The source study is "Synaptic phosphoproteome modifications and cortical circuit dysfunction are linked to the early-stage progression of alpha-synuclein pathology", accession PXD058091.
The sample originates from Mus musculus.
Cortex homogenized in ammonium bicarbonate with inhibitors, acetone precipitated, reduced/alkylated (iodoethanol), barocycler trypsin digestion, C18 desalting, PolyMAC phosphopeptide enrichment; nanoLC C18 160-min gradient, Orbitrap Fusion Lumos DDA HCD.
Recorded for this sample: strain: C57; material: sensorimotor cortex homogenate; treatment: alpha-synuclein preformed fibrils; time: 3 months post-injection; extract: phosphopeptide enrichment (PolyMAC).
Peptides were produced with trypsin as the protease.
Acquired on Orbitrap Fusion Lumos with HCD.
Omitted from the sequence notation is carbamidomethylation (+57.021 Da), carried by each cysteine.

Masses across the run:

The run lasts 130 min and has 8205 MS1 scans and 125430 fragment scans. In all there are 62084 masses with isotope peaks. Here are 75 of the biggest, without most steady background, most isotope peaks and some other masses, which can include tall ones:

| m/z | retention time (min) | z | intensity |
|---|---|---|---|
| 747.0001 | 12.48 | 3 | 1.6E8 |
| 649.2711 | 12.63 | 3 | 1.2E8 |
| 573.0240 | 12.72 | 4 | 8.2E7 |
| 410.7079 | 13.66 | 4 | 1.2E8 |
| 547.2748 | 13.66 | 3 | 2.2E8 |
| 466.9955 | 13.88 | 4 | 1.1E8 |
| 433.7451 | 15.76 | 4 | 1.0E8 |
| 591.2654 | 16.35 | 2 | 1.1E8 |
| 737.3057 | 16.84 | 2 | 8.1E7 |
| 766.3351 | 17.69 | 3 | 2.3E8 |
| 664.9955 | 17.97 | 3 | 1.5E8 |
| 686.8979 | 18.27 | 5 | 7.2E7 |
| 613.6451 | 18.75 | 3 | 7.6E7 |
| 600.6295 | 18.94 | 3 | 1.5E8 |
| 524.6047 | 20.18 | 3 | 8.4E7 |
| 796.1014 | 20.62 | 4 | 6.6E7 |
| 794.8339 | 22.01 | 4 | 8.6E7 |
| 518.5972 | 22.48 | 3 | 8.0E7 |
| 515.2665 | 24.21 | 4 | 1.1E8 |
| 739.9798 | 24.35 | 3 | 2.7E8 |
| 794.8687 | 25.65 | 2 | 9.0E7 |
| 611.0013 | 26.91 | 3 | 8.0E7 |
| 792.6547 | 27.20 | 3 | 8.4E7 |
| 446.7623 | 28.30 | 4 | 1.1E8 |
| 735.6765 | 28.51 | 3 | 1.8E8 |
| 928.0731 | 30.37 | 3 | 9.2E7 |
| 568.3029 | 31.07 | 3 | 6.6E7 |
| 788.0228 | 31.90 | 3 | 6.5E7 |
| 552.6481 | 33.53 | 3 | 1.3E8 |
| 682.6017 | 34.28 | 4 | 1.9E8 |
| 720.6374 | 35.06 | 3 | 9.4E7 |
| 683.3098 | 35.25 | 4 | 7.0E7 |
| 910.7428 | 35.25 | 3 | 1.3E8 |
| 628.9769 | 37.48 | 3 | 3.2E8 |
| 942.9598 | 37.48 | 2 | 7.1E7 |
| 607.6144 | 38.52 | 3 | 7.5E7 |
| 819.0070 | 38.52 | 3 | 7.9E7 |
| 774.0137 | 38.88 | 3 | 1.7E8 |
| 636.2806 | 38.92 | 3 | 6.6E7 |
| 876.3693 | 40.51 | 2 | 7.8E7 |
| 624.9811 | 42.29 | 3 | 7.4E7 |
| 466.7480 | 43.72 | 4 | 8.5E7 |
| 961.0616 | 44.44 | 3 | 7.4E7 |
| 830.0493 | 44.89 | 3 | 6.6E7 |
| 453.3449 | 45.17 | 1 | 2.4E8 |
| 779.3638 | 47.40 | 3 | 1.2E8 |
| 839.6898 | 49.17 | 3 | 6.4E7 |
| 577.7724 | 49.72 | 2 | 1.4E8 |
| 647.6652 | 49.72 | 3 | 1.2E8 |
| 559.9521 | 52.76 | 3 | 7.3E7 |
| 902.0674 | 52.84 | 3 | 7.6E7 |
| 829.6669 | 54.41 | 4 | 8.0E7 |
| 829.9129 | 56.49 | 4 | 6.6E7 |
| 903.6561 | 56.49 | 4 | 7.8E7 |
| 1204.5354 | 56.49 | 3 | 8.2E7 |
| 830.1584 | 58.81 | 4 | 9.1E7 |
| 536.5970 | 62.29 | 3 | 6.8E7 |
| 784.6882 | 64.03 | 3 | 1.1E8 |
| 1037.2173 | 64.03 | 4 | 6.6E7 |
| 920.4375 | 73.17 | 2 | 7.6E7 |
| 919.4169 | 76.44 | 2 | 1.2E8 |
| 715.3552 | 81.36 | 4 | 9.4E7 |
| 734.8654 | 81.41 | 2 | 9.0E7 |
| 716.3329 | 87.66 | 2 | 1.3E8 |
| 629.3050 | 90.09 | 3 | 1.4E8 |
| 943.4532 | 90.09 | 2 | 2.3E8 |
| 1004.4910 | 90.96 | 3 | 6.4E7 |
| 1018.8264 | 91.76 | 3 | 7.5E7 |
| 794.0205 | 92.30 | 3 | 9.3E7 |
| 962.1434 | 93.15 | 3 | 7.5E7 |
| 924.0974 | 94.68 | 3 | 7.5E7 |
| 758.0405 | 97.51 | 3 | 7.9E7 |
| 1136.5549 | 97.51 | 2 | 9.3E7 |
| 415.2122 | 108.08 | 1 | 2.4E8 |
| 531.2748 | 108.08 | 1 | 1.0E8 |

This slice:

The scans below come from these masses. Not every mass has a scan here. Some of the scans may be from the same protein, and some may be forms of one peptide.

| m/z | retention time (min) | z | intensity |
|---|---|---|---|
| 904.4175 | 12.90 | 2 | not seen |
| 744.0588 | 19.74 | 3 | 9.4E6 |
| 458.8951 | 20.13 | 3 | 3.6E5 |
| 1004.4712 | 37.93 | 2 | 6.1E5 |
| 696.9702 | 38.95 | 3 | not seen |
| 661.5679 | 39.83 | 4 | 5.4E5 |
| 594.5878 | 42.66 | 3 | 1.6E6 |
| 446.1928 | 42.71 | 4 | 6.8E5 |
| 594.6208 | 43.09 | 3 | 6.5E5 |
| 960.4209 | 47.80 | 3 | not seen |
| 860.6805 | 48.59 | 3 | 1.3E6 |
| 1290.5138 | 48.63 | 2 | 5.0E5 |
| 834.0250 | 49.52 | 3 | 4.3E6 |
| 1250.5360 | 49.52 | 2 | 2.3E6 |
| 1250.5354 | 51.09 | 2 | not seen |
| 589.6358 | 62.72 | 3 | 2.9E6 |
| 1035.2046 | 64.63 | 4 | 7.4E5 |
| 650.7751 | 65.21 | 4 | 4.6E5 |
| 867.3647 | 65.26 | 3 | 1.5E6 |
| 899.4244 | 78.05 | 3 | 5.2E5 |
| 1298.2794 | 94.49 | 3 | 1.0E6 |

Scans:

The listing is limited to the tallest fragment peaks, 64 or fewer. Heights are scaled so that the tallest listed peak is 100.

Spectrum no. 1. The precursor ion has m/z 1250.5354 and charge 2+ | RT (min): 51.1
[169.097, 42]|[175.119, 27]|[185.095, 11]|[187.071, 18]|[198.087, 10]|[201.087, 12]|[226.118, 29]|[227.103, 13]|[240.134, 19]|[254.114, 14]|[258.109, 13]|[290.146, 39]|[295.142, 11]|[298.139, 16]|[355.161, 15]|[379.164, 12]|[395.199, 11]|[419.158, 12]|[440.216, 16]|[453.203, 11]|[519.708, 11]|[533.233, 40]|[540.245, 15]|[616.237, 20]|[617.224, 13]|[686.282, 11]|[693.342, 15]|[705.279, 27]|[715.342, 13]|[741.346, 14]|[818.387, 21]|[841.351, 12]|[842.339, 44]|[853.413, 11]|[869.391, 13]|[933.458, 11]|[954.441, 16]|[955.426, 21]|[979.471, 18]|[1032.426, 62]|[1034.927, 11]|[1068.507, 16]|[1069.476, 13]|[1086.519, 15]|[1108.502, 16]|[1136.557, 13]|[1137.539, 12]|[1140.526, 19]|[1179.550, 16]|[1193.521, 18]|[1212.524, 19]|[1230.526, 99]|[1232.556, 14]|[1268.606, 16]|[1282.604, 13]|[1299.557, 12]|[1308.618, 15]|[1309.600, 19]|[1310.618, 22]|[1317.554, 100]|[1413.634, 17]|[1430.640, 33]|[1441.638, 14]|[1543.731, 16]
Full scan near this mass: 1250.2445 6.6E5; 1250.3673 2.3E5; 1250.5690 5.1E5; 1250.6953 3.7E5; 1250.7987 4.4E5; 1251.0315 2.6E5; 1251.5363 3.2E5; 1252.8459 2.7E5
Rank 1: QSYGES(ph)PQLLSPTPTEGDQDDR 0.90
Fragment assignments: 175.12 [y1]; 290.15 [y2]; 533.23 [y4]; 705.28 [y6]; 1032.43 [y9]; 1230.53 [y11]; 1317.55 [y12]; 1430.64 [y13]; 1543.73 [y14]; 379.16 [b3]; 1212.52 [y11-H2O]; 1299.56 [y12-H2O]; 198.09 [b2-H2O]; 419.16 [b4-NH3]; 187.07 [internal-GE]; 226.12 [internal-PQ]

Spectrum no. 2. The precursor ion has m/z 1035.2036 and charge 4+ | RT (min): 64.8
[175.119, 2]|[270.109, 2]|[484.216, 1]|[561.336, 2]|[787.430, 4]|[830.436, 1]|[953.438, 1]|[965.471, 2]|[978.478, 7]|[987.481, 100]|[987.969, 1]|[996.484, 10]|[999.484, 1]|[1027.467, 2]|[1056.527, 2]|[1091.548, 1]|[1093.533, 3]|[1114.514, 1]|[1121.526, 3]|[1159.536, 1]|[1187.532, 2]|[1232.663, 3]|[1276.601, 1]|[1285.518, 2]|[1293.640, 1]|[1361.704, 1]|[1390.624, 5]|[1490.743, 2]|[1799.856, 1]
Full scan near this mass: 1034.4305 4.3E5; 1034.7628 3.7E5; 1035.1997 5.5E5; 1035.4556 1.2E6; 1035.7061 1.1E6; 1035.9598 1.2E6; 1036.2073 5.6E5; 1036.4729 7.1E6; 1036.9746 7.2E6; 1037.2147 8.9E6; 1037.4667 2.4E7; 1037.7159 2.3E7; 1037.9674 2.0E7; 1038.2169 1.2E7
Rank 1: FEDYLREPAPGDPGCGPEELRPPS(ph)PAS(ph)PEGPDTGQKK 0.60
Fragment assignments: 561.34 [y5]; 830.44 [y8]; 1056.53 [y10]; 953.44 [b7]; 1121.53 [b9]; 1390.62 [b12]; 1293.64 [y13-H3PO4]; 1093.53 [a9]

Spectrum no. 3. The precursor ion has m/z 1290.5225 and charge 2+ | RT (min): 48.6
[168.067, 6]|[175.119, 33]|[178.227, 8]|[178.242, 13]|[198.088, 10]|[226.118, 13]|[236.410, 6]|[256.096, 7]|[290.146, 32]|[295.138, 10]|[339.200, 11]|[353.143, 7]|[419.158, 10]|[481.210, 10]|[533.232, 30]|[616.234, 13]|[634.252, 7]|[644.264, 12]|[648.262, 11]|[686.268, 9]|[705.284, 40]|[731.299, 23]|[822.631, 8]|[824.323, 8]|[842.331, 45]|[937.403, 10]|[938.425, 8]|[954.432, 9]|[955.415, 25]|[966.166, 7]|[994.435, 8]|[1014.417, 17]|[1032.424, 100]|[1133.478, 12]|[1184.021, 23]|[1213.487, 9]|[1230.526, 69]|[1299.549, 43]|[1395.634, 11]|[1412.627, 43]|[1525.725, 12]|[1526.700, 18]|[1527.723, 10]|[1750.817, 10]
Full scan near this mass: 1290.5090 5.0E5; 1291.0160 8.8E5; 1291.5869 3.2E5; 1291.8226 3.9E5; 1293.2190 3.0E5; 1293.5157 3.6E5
Compared with scan 1, the neutral mass is about 79.97 Da heavier. The peaks in common include that scan's y1, y2, y4, y6, y9 and y11.
Rank 1: QSYGES(ph)PQLLS(ph)PTPTEGDQDDR 0.85
Fragment assignments: 175.12 [y1]; 290.15 [y2]; 533.23 [y4]; 648.26 [y5]; 705.28 [y6]; 1032.42 [y9]; 1133.48 [y10]; 1230.53 [y11]; 1014.42 [y9-H2O]; 1213.49 [y11-NH3]; 1299.55 [y12-H3PO4]; 1412.63 [y13-H3PO4]; 1525.73 [y14-H3PO4]; 1750.82 [y16-H3PO4]; 198.09 [b2-H2O]; 419.16 [b4-NH3]; 634.25 [b6-H3PO4]; 731.30 [b7-H3PO4]; 226.12 [internal-PQ]; 339.20 [internal-PQL]

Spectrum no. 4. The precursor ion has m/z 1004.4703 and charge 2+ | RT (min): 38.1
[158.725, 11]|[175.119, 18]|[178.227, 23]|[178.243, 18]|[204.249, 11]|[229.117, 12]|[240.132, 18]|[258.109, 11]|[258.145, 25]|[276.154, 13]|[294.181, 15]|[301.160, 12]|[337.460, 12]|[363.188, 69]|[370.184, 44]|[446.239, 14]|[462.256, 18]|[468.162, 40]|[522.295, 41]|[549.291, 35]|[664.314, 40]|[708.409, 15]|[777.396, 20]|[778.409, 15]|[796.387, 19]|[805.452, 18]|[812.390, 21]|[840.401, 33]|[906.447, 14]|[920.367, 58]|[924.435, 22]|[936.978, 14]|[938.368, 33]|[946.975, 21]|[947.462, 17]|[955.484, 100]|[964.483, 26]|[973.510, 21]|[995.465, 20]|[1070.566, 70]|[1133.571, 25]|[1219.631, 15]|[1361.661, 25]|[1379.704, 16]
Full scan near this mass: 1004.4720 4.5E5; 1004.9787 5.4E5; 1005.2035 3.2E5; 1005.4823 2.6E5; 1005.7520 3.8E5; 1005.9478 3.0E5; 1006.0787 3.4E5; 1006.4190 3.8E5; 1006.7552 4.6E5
Rank 1: SGRS(ph)PTGNTPPVIDSVSEK 0.90
Fragment assignments: 276.15 [y2]; 363.19 [y3]; 462.26 [y4]; 549.29 [y5]; 664.31 [y6]; 777.40 [y7]; 973.51 [y9]; 1070.57 [y10]; 301.16 [b3]; 468.16 [b4]; 938.37 [b9]; 258.15 [y2-H2O]; 370.18 [b4-H3PO4]; 840.40 [b9-H3PO4]; 920.37 [b9-H2O]; 1133.57 [b12-H3PO4]; 1361.66 [b14-H3PO4]; 955.48 [p-H3PO4(2+)]; 995.47 [p-H2O(2+)]; 229.12 [internal-ID]; 294.18 [internal-PPV]

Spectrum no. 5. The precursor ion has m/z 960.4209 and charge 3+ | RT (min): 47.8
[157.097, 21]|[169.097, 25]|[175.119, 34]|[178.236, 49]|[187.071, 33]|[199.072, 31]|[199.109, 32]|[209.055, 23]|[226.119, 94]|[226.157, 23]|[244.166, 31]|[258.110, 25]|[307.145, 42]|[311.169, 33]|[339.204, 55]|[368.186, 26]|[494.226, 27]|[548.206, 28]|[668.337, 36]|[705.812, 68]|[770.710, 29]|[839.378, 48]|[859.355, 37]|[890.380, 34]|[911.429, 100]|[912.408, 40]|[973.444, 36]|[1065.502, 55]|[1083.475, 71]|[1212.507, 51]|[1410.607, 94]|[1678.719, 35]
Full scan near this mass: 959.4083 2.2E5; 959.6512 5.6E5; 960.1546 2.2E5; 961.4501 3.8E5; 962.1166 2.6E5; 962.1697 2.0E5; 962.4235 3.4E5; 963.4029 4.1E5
Rank 1: QSYGESPQLLS(ph)PTPTEGDQDDRSYK isolated at M+1 0.70; or QSYGESPQLLSPT(ph)PTEGDQDDRSYK isolated at M+1 0.15
Localization is not certain.
Fragment assignments, taking the likeliest candidate: 199.11 [y3(2+)]; 668.34 [y5]; 911.43 [y7]; 1083.48 [y9]; 1212.51 [y10]; 1410.61 [y12]; 705.81 [y12(2+)]; 839.38 [y15-H3PO4(2+)]; 199.07 [b2-NH3]; 548.21 [b5-NH3]; 859.36 [b8-H2O]; 973.44 [b9-NH3]; 187.07 [internal-GE]; 226.12 [internal-PQ]; 339.20 [internal-PQL]

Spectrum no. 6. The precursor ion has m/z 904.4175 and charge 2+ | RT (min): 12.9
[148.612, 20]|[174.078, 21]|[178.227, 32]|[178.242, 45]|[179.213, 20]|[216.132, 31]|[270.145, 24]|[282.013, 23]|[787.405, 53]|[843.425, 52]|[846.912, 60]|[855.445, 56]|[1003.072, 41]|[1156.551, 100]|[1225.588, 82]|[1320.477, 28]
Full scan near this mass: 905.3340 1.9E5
Rank 1: TPASKS(ph)PSEGPGATTSPR 0.60
Fragment assignments: 843.43 [y9]; 1156.55 [y12]; 270.15 [b3]; 1225.59 [y13-H3PO4]

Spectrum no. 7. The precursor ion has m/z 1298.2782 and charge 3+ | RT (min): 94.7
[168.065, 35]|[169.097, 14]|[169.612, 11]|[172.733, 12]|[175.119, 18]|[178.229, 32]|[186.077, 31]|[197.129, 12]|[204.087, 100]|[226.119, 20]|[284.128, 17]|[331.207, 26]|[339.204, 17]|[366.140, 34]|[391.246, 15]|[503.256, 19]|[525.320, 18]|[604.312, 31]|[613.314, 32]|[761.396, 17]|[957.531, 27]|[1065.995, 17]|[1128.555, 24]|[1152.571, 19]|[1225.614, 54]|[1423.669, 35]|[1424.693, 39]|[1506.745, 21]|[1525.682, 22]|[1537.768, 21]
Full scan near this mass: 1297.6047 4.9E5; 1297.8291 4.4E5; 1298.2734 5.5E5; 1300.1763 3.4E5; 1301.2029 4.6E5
Rank 1: VYCVEGTPINFSTATSLSDLTIES(ph)PPNELATGDGVR isolated at M+2 0.55
Fragment assignments: 175.12 [y1]; 331.21 [y3]; 503.26 [y5]; 604.31 [y6]; 1128.56 [y11]; 1225.61 [y12]; 613.31 [y12(2+)]; 1423.67 [y14-H3PO4]

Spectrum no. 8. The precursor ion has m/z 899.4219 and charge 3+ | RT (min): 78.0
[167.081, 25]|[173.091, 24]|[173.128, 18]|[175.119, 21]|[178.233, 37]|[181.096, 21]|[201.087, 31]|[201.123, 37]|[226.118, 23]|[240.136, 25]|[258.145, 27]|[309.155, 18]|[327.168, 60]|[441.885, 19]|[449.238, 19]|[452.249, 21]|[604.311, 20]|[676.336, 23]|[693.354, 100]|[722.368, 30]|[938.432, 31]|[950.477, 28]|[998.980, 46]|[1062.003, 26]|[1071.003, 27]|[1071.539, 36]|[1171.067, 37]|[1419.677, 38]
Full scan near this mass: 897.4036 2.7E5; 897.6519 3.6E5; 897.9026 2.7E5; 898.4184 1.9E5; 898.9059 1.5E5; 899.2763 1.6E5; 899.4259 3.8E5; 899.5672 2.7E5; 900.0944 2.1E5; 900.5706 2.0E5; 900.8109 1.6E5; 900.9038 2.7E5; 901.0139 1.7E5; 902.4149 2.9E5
Rank 1: SGISLGSPFHLT(ph)PDQEEKPFTSNK 0.80; or SGISLGS(ph)PFHLTPDQEEKPFTSNK 0.10
Localization is not certain.
Fragment assignments, taking the likeliest candidate: 449.24 [y4]; 693.35 [y6]; 950.48 [y8]; 604.31 [y10(2+)]; 1419.68 [y12]; 258.15 [b3]; 676.34 [y6-NH3]; 998.98 [y17-H3PO4(2+)]; 1071.00 [y19-H3PO4(2+)]; 1171.07 [y21-H3PO4(2+)]; 240.14 [b3-H2O]; 327.17 [b4-H2O]; 173.13 [internal-IS-CO]; 201.12 [internal-IS]

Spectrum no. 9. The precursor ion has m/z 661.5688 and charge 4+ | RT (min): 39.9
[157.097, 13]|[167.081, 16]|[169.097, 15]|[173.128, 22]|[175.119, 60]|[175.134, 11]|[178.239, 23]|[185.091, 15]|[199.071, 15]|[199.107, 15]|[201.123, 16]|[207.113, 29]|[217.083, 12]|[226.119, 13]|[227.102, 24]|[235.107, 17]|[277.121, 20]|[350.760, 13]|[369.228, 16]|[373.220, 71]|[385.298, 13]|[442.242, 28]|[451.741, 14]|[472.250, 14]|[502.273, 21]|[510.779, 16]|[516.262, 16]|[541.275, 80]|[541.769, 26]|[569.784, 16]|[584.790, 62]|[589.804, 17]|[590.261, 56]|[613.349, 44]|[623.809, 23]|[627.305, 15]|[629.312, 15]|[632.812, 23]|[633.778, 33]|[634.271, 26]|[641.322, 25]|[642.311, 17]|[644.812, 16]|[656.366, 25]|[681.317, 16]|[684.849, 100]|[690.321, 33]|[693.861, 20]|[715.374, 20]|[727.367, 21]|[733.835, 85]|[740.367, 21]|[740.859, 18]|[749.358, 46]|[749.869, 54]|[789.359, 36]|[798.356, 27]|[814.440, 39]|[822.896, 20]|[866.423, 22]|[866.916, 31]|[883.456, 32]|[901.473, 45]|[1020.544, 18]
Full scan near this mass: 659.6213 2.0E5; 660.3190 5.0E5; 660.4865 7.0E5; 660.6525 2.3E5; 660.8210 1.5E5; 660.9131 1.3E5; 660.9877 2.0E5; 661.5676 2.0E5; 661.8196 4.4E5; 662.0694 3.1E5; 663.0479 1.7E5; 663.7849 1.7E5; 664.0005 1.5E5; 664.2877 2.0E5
Rank 1: RKLEESASFESLSPSSRPDS(ph)PTR 0.95
Fragment assignments: 175.12 [y1]; 373.22 [y3]; 590.26 [y10(2+)]; 633.78 [y11(2+)]; 690.32 [y12(2+)]; 733.84 [y13(2+)]; 798.36 [y14(2+)]; 656.37 [b5]; 814.44 [b7]; 901.47 [b8]; 632.81 [b11(2+)]; 442.24 [y4-H3PO4]; 541.28 [y10-H3PO4(2+)]; 584.79 [y11-H3PO4(2+)]; 681.32 [y12-H2O(2+)]; 684.85 [y13-H3PO4(2+)]; 822.90 [y15-H3PO4(2+)]; 866.42 [y16-H3PO4(2+)]; 883.46 [b8-H2O]; 516.26 [b9-NH3(2+)]; 623.81 [b11-H2O(2+)]; 157.10 [internal-SP-CO]; 167.08 [internal-SP-H2O]; 173.13 [internal-SL-CO]; 185.09 [internal-SP]; 199.07 [internal-ES-H2O]; 199.11 [internal-PT]; 201.12 [internal-SL]; 207.11 [internal-SF-CO]; 217.08 [internal-ES]; 235.11 [internal-SF]; 277.12 [internal-FE]

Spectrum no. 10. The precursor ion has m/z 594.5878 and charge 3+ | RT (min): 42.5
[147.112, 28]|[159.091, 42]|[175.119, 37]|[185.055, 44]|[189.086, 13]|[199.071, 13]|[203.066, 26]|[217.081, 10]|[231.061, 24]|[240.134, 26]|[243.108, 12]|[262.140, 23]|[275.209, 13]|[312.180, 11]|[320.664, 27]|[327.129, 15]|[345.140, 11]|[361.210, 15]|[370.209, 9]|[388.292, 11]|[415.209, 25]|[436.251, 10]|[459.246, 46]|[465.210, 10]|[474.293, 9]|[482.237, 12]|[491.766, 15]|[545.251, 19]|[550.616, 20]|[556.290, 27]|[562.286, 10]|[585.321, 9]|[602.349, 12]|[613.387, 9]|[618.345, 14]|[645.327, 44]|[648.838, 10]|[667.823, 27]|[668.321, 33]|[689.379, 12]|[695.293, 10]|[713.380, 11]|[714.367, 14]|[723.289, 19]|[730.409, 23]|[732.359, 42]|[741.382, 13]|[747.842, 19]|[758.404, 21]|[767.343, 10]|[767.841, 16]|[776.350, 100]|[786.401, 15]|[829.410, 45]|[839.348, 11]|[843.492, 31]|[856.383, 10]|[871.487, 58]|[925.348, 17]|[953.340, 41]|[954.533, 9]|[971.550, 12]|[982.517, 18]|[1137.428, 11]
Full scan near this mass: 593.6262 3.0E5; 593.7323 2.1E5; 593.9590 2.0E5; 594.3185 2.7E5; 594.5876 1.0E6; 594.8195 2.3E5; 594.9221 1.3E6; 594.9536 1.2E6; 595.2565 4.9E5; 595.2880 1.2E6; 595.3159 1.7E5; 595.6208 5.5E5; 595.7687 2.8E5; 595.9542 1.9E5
Rank 1: DDGCYRGEPSWFHR 0.99
Fragment assignments: 175.12 [y1]; 312.18 [y2]; 459.25 [y3]; 645.33 [y4]; 732.36 [y5]; 829.41 [y6]; 415.21 [y6(2+)]; 667.82 [y10(2+)]; 747.84 [y11(2+)]; 776.35 [y12(2+)]; 231.06 [b2]; 953.34 [b8]; 1137.43 [b10]; 767.34 [y12-H2O(2+)]; 767.84 [y12-NH3(2+)]; 203.07 [a2]; 925.35 [a8]; 159.09 [imm(W)]; 668.32 [y10(2+) 13C]
Likely co-fragmented peptide: DTQLQQIVDK, 2+, precursor 594.32. Ions: 147.11 [y1]; 217.08 [b2]; 262.14 [y2]; 345.14 [b3]; 361.21 [y3]; 474.29 [y4]; 602.35 [y5]; 730.41 [y6]; 843.49 [y7]; 971.55 [y8]

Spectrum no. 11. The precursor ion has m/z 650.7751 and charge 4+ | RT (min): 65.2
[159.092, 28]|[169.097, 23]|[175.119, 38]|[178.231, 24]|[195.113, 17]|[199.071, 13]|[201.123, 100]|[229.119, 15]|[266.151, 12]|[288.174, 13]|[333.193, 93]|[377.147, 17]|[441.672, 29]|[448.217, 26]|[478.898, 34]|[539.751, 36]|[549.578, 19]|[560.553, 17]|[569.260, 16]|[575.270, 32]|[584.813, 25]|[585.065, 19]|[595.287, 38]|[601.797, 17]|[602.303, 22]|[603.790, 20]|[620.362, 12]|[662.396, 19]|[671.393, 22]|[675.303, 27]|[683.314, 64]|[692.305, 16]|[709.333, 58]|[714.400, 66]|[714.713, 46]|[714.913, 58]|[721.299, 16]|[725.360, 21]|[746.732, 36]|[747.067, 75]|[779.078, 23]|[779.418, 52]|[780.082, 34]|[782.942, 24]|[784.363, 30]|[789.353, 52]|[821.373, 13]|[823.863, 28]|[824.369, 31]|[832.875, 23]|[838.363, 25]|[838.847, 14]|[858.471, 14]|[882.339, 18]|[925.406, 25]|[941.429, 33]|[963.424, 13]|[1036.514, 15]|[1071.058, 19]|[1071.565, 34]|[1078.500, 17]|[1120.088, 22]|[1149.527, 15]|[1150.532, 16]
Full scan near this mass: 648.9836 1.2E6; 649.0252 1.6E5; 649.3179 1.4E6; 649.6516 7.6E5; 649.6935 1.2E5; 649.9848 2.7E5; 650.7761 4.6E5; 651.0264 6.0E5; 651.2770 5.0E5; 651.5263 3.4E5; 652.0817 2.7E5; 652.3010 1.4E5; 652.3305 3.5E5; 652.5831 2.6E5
Rank 1: DLQRPDSEHAFS(ph)PDSENFDWK 0.99
Fragment assignments: 333.19 [y2]; 448.22 [y3]; 595.29 [y4]; 709.33 [y5]; 838.36 [y6]; 925.41 [y7]; 229.12 [b2]; 725.36 [b6]; 941.43 [b8]; 1078.50 [b9]; 539.75 [b9(2+)]; 1149.53 [b10]; 575.27 [b10(2+)]; 692.31 [y5-NH3]; 683.31 [b12-H3PO4(2+)]; 789.35 [b14-H3PO4(2+)]; 832.88 [b15-H3PO4(2+)]; 201.12 [a2]; 377.15 [internal-NFD]; 159.09 [imm(W)]; 1150.53 [b10 13C]

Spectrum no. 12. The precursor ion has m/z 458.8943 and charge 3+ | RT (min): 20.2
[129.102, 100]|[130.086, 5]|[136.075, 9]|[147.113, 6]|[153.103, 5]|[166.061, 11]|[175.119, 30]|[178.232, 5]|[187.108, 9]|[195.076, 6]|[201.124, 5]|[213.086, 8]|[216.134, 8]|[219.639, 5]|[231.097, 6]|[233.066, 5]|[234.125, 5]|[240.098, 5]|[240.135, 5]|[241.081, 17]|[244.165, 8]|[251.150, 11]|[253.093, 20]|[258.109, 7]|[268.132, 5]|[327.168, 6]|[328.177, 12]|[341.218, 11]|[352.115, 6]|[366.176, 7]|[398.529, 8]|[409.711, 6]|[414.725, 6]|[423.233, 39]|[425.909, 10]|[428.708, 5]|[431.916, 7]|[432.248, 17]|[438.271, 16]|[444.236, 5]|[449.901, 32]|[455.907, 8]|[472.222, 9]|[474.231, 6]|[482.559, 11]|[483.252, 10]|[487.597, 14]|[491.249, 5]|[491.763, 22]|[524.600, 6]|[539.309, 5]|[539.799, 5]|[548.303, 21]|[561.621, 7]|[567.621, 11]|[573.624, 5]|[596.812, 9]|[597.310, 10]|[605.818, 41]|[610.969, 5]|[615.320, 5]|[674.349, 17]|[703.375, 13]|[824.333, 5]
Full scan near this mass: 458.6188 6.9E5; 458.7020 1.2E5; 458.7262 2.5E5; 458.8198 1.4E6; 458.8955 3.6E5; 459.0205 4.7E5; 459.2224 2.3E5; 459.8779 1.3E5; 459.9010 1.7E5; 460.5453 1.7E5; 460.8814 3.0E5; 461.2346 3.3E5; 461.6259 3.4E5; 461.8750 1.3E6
Rank 1: KGTS(ph)PGSELPPPK 0.45; or KGTSPGS(ph)ELPPPK 0.35; or KGT(ph)SPGSELPPPK 0.05
Localization is not certain.
Fragment assignments, taking the likeliest candidate: 147.11 [y1]; 244.17 [y2]; 341.22 [y3]; 438.27 [y4]; 219.64 [y4(2+)]; 129.10 [y1-H2O]; 130.09 [y1-NH3]

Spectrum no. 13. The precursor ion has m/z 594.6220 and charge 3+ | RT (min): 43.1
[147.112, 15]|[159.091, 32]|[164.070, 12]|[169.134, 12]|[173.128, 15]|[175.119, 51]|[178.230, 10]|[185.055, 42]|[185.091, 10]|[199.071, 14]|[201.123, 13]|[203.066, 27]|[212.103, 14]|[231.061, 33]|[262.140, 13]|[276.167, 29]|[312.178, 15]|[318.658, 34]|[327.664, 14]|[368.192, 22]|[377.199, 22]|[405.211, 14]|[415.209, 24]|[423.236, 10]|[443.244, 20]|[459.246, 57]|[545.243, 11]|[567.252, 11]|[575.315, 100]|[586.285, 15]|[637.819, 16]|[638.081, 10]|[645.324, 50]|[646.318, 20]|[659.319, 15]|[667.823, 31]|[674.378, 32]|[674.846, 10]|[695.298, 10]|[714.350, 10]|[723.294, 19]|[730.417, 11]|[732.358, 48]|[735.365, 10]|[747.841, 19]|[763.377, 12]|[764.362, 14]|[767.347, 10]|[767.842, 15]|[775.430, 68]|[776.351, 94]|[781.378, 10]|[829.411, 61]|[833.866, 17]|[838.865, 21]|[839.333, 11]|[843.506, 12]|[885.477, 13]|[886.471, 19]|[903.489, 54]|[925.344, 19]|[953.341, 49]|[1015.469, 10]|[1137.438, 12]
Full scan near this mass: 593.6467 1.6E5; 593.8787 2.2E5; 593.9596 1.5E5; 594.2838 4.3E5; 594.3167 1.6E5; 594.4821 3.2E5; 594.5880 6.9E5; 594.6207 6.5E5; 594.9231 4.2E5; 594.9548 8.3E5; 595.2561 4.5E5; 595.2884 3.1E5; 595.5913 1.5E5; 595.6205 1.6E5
Rank 1: QSVGSGS(ph)PVQTVGLETR 0.60; or QSVGS(ph)GSPVQTVGLETR 0.20; or QS(ph)VGSGSPVQTVGLETR 0.05
Localization is not certain.
Fragment assignments, taking the likeliest candidate: 175.12 [y1]; 276.17 [y2]; 405.21 [y3]; 575.32 [y5]; 674.38 [y6]; 775.43 [y7]; 903.49 [y8]; 885.48 [y8-H2O]; 886.47 [y8-NH3]; 443.24 [y8-H2O(2+)]; 199.07 [b2-NH3]; 781.38 [b9-H3PO4]
Likely co-fragmented peptide: DDGCYRGEPSWFHR, 3+, precursor 594.59. Ions: 231.06 [b2]; 312.18 [y2]; 459.25 [y3]; 645.32 [y4]; 732.36 [y5]; 829.41 [y6]; 953.34 [b8]; 1015.47 [y8]

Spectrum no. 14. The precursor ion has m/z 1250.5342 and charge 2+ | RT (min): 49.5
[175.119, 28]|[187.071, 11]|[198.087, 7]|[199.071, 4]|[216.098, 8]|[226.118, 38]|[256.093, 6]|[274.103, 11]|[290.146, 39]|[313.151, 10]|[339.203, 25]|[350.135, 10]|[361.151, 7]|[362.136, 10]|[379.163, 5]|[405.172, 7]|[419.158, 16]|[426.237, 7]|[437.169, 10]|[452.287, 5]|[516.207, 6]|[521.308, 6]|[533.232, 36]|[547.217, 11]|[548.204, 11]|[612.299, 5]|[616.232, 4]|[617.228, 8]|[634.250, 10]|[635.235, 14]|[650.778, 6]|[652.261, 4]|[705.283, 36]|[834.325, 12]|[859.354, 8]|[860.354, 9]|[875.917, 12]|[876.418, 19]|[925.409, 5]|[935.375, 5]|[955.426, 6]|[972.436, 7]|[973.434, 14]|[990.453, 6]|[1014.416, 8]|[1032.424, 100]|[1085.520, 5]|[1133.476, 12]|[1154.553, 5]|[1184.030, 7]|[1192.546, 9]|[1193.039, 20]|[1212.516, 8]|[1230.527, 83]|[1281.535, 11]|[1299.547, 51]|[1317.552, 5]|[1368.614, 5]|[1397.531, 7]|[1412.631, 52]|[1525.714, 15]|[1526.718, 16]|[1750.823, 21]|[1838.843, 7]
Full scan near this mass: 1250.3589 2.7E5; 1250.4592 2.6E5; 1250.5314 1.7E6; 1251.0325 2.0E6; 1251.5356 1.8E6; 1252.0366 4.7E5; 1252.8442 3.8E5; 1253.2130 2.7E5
The same precursor as scan 1, but 2 min earlier. A modification may sit on another residue here, which would move the fragments between the two sites. Recurring here: that scan's b3, y1, y2, y4, y6, y9 and y11.
Rank 1: QSYGESPQLLS(ph)PTPTEGDQDDR 0.99
Fragment assignments: 175.12 [y1]; 290.15 [y2]; 405.17 [y3]; 533.23 [y4]; 705.28 [y6]; 834.33 [y7]; 935.38 [y8]; 1032.42 [y9]; 1133.48 [y10]; 1230.53 [y11]; 1397.53 [y12]; 216.10 [b2]; 379.16 [b3]; 652.26 [b6]; 990.45 [b9]; 516.21 [y4-NH3]; 1014.42 [y9-H2O]; 1212.52 [y11-H2O]; 1299.55 [y12-H3PO4]; 1412.63 [y13-H3PO4]; 1525.71 [y14-H3PO4]; 1750.82 [y16-H3PO4]; 875.92 [y16-H3PO4(2+)]; 198.09 [b2-H2O]; 199.07 [b2-NH3]; 361.15 [b3-H2O]; 362.14 [b3-NH3]; 419.16 [b4-NH3]; 547.22 [b5-H2O]; 548.20 [b5-NH3]; 634.25 [b6-H2O]; 635.24 [b6-NH3]; 859.35 [b8-H2O]; 860.35 [b8-NH3]; 972.44 [b9-H2O]; 973.43 [b9-NH3]; 1085.52 [b10-H2O]; 187.07 [internal-GE]; 226.12 [internal-PQ]; 256.09 [internal-GES-H2O]; 274.10 [internal-GES]; 313.15 [internal-SPQ]; 339.20 [internal-PQL]; 350.14 [internal-YGE]; 426.24 [internal-SPQL]; 437.17 [internal-SYGE]; 452.29 [internal-PQLL]; 876.42 [y16-H3PO4(2+) 13C]; 1526.72 [y14-H3PO4 13C]

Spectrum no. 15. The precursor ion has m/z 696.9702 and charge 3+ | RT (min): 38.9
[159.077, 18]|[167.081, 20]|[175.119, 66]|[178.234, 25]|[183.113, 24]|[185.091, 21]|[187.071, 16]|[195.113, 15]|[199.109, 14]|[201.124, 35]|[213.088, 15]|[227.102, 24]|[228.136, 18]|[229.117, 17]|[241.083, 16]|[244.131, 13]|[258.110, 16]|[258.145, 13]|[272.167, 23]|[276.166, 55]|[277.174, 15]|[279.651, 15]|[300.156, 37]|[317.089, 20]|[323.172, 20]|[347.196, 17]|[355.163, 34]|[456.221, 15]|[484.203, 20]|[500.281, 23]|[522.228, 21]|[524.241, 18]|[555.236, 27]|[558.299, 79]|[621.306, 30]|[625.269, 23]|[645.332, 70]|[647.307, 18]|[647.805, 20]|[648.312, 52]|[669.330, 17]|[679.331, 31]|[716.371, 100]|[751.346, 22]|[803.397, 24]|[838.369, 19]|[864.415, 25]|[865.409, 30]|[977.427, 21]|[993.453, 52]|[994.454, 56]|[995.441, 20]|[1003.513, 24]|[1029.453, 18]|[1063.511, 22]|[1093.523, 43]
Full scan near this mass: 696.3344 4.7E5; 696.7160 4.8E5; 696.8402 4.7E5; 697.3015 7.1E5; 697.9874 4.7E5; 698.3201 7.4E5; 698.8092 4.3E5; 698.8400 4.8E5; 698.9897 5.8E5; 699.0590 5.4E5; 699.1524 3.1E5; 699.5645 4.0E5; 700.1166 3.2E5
Rank 1: SCSIDTS(ph)PGTSSLASPASQR 0.35; or S(ph)CSIDTSPGTSSLASPASQR 0.30; or SCS(ph)IDTSPGTSSLASPASQR 0.10; or SCSIDT(ph)SPGTSSLASPASQR 0.05
Localization is not certain.
Fragment assignments, taking the likeliest candidate: 175.12 [y1]; 558.30 [y5]; 279.65 [y5(2+)]; 645.33 [y6]; 323.17 [y6(2+)]; 716.37 [y7]; 1003.51 [y10]; 621.31 [y13-NH3(2+)]; 317.09 [b3-H2O]

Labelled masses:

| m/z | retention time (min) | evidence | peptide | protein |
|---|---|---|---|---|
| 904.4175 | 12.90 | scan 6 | TPASKS(ph)PSEGPGATTSPR (uncertain) | Apc, if the peptide is right |
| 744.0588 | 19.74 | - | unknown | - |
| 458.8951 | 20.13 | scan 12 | KGTS(ph)PGSELPPPK (site uncertain) | Prrc2a |
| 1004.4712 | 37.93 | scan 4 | SGRS(ph)PTGNTPPVIDSVSEK | Apc |
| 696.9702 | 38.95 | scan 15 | SCSIDTS(ph)PGTSSLASPASQR (only a guess) | Limk1, if the peptide is right |
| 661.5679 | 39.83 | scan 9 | RKLEESASFESLSPSSRPDS(ph)PTR | Apc |
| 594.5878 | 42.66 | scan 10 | DDGCYRGEPSWFHR | Tagln3 |
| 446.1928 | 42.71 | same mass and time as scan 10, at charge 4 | DDGCYRGEPSWFHR | Tagln3 |
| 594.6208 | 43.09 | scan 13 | QSVGSGS(ph)PVQTVGLETR (site uncertain) | Apc |
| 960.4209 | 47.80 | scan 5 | QSYGESPQLLS(ph)PTPTEGDQDDRSYK isolated at M+1 (site uncertain) | Ablim2 (or a close relative) |
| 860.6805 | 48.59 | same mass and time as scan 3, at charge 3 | QSYGES(ph)PQLLS(ph)PTPTEGDQDDR | Ablim2 (or a close relative) |
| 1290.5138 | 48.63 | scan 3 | QSYGES(ph)PQLLS(ph)PTPTEGDQDDR | Ablim2 (or a close relative) |
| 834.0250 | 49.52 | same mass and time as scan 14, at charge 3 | QSYGESPQLLS(ph)PTPTEGDQDDR | Ablim2 (or a close relative) |
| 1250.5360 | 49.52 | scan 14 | QSYGESPQLLS(ph)PTPTEGDQDDR | Ablim2 (or a close relative) |
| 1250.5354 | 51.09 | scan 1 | QSYGES(ph)PQLLSPTPTEGDQDDR | Ablim2 (or a close relative) |
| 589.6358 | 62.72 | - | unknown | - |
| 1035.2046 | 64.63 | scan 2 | FEDYLREPAPGDPGCGPEELRPPS(ph)PAS(ph)PEGPDTGQKK (uncertain) | Oxr1, if the peptide is right |
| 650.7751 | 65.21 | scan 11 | DLQRPDSEHAFS(ph)PDSENFDWK | a variant or close relative of Apc |
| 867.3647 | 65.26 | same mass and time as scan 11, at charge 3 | DLQRPDSEHAFS(ph)PDSENFDWK | a variant or close relative of Apc |
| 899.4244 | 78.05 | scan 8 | SGISLGSPFHLT(ph)PDQEEKPFTSNK (site uncertain) | Apc |
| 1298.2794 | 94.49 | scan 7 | VYCVEGTPINFSTATSLSDLTIES(ph)PPNELATGDGVR isolated at M+2 (uncertain) | Apc, if the peptide is right |

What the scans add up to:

- Scans 1, 3, 5 and 14: 2 peptides of Isoform 4 of Actin-binding LIM protein 2 (Ablim2, Q8BL65-4). These scans cover residues 346-370 of its 617 residues. Each could also come from a close relative.
- Scans 4, 8, 9, 11 and 13: 5 peptides of Adenomatous polyposis coli protein (Apc, Q61315) or of its close relatives. Scans 6 and 7 may belong here too.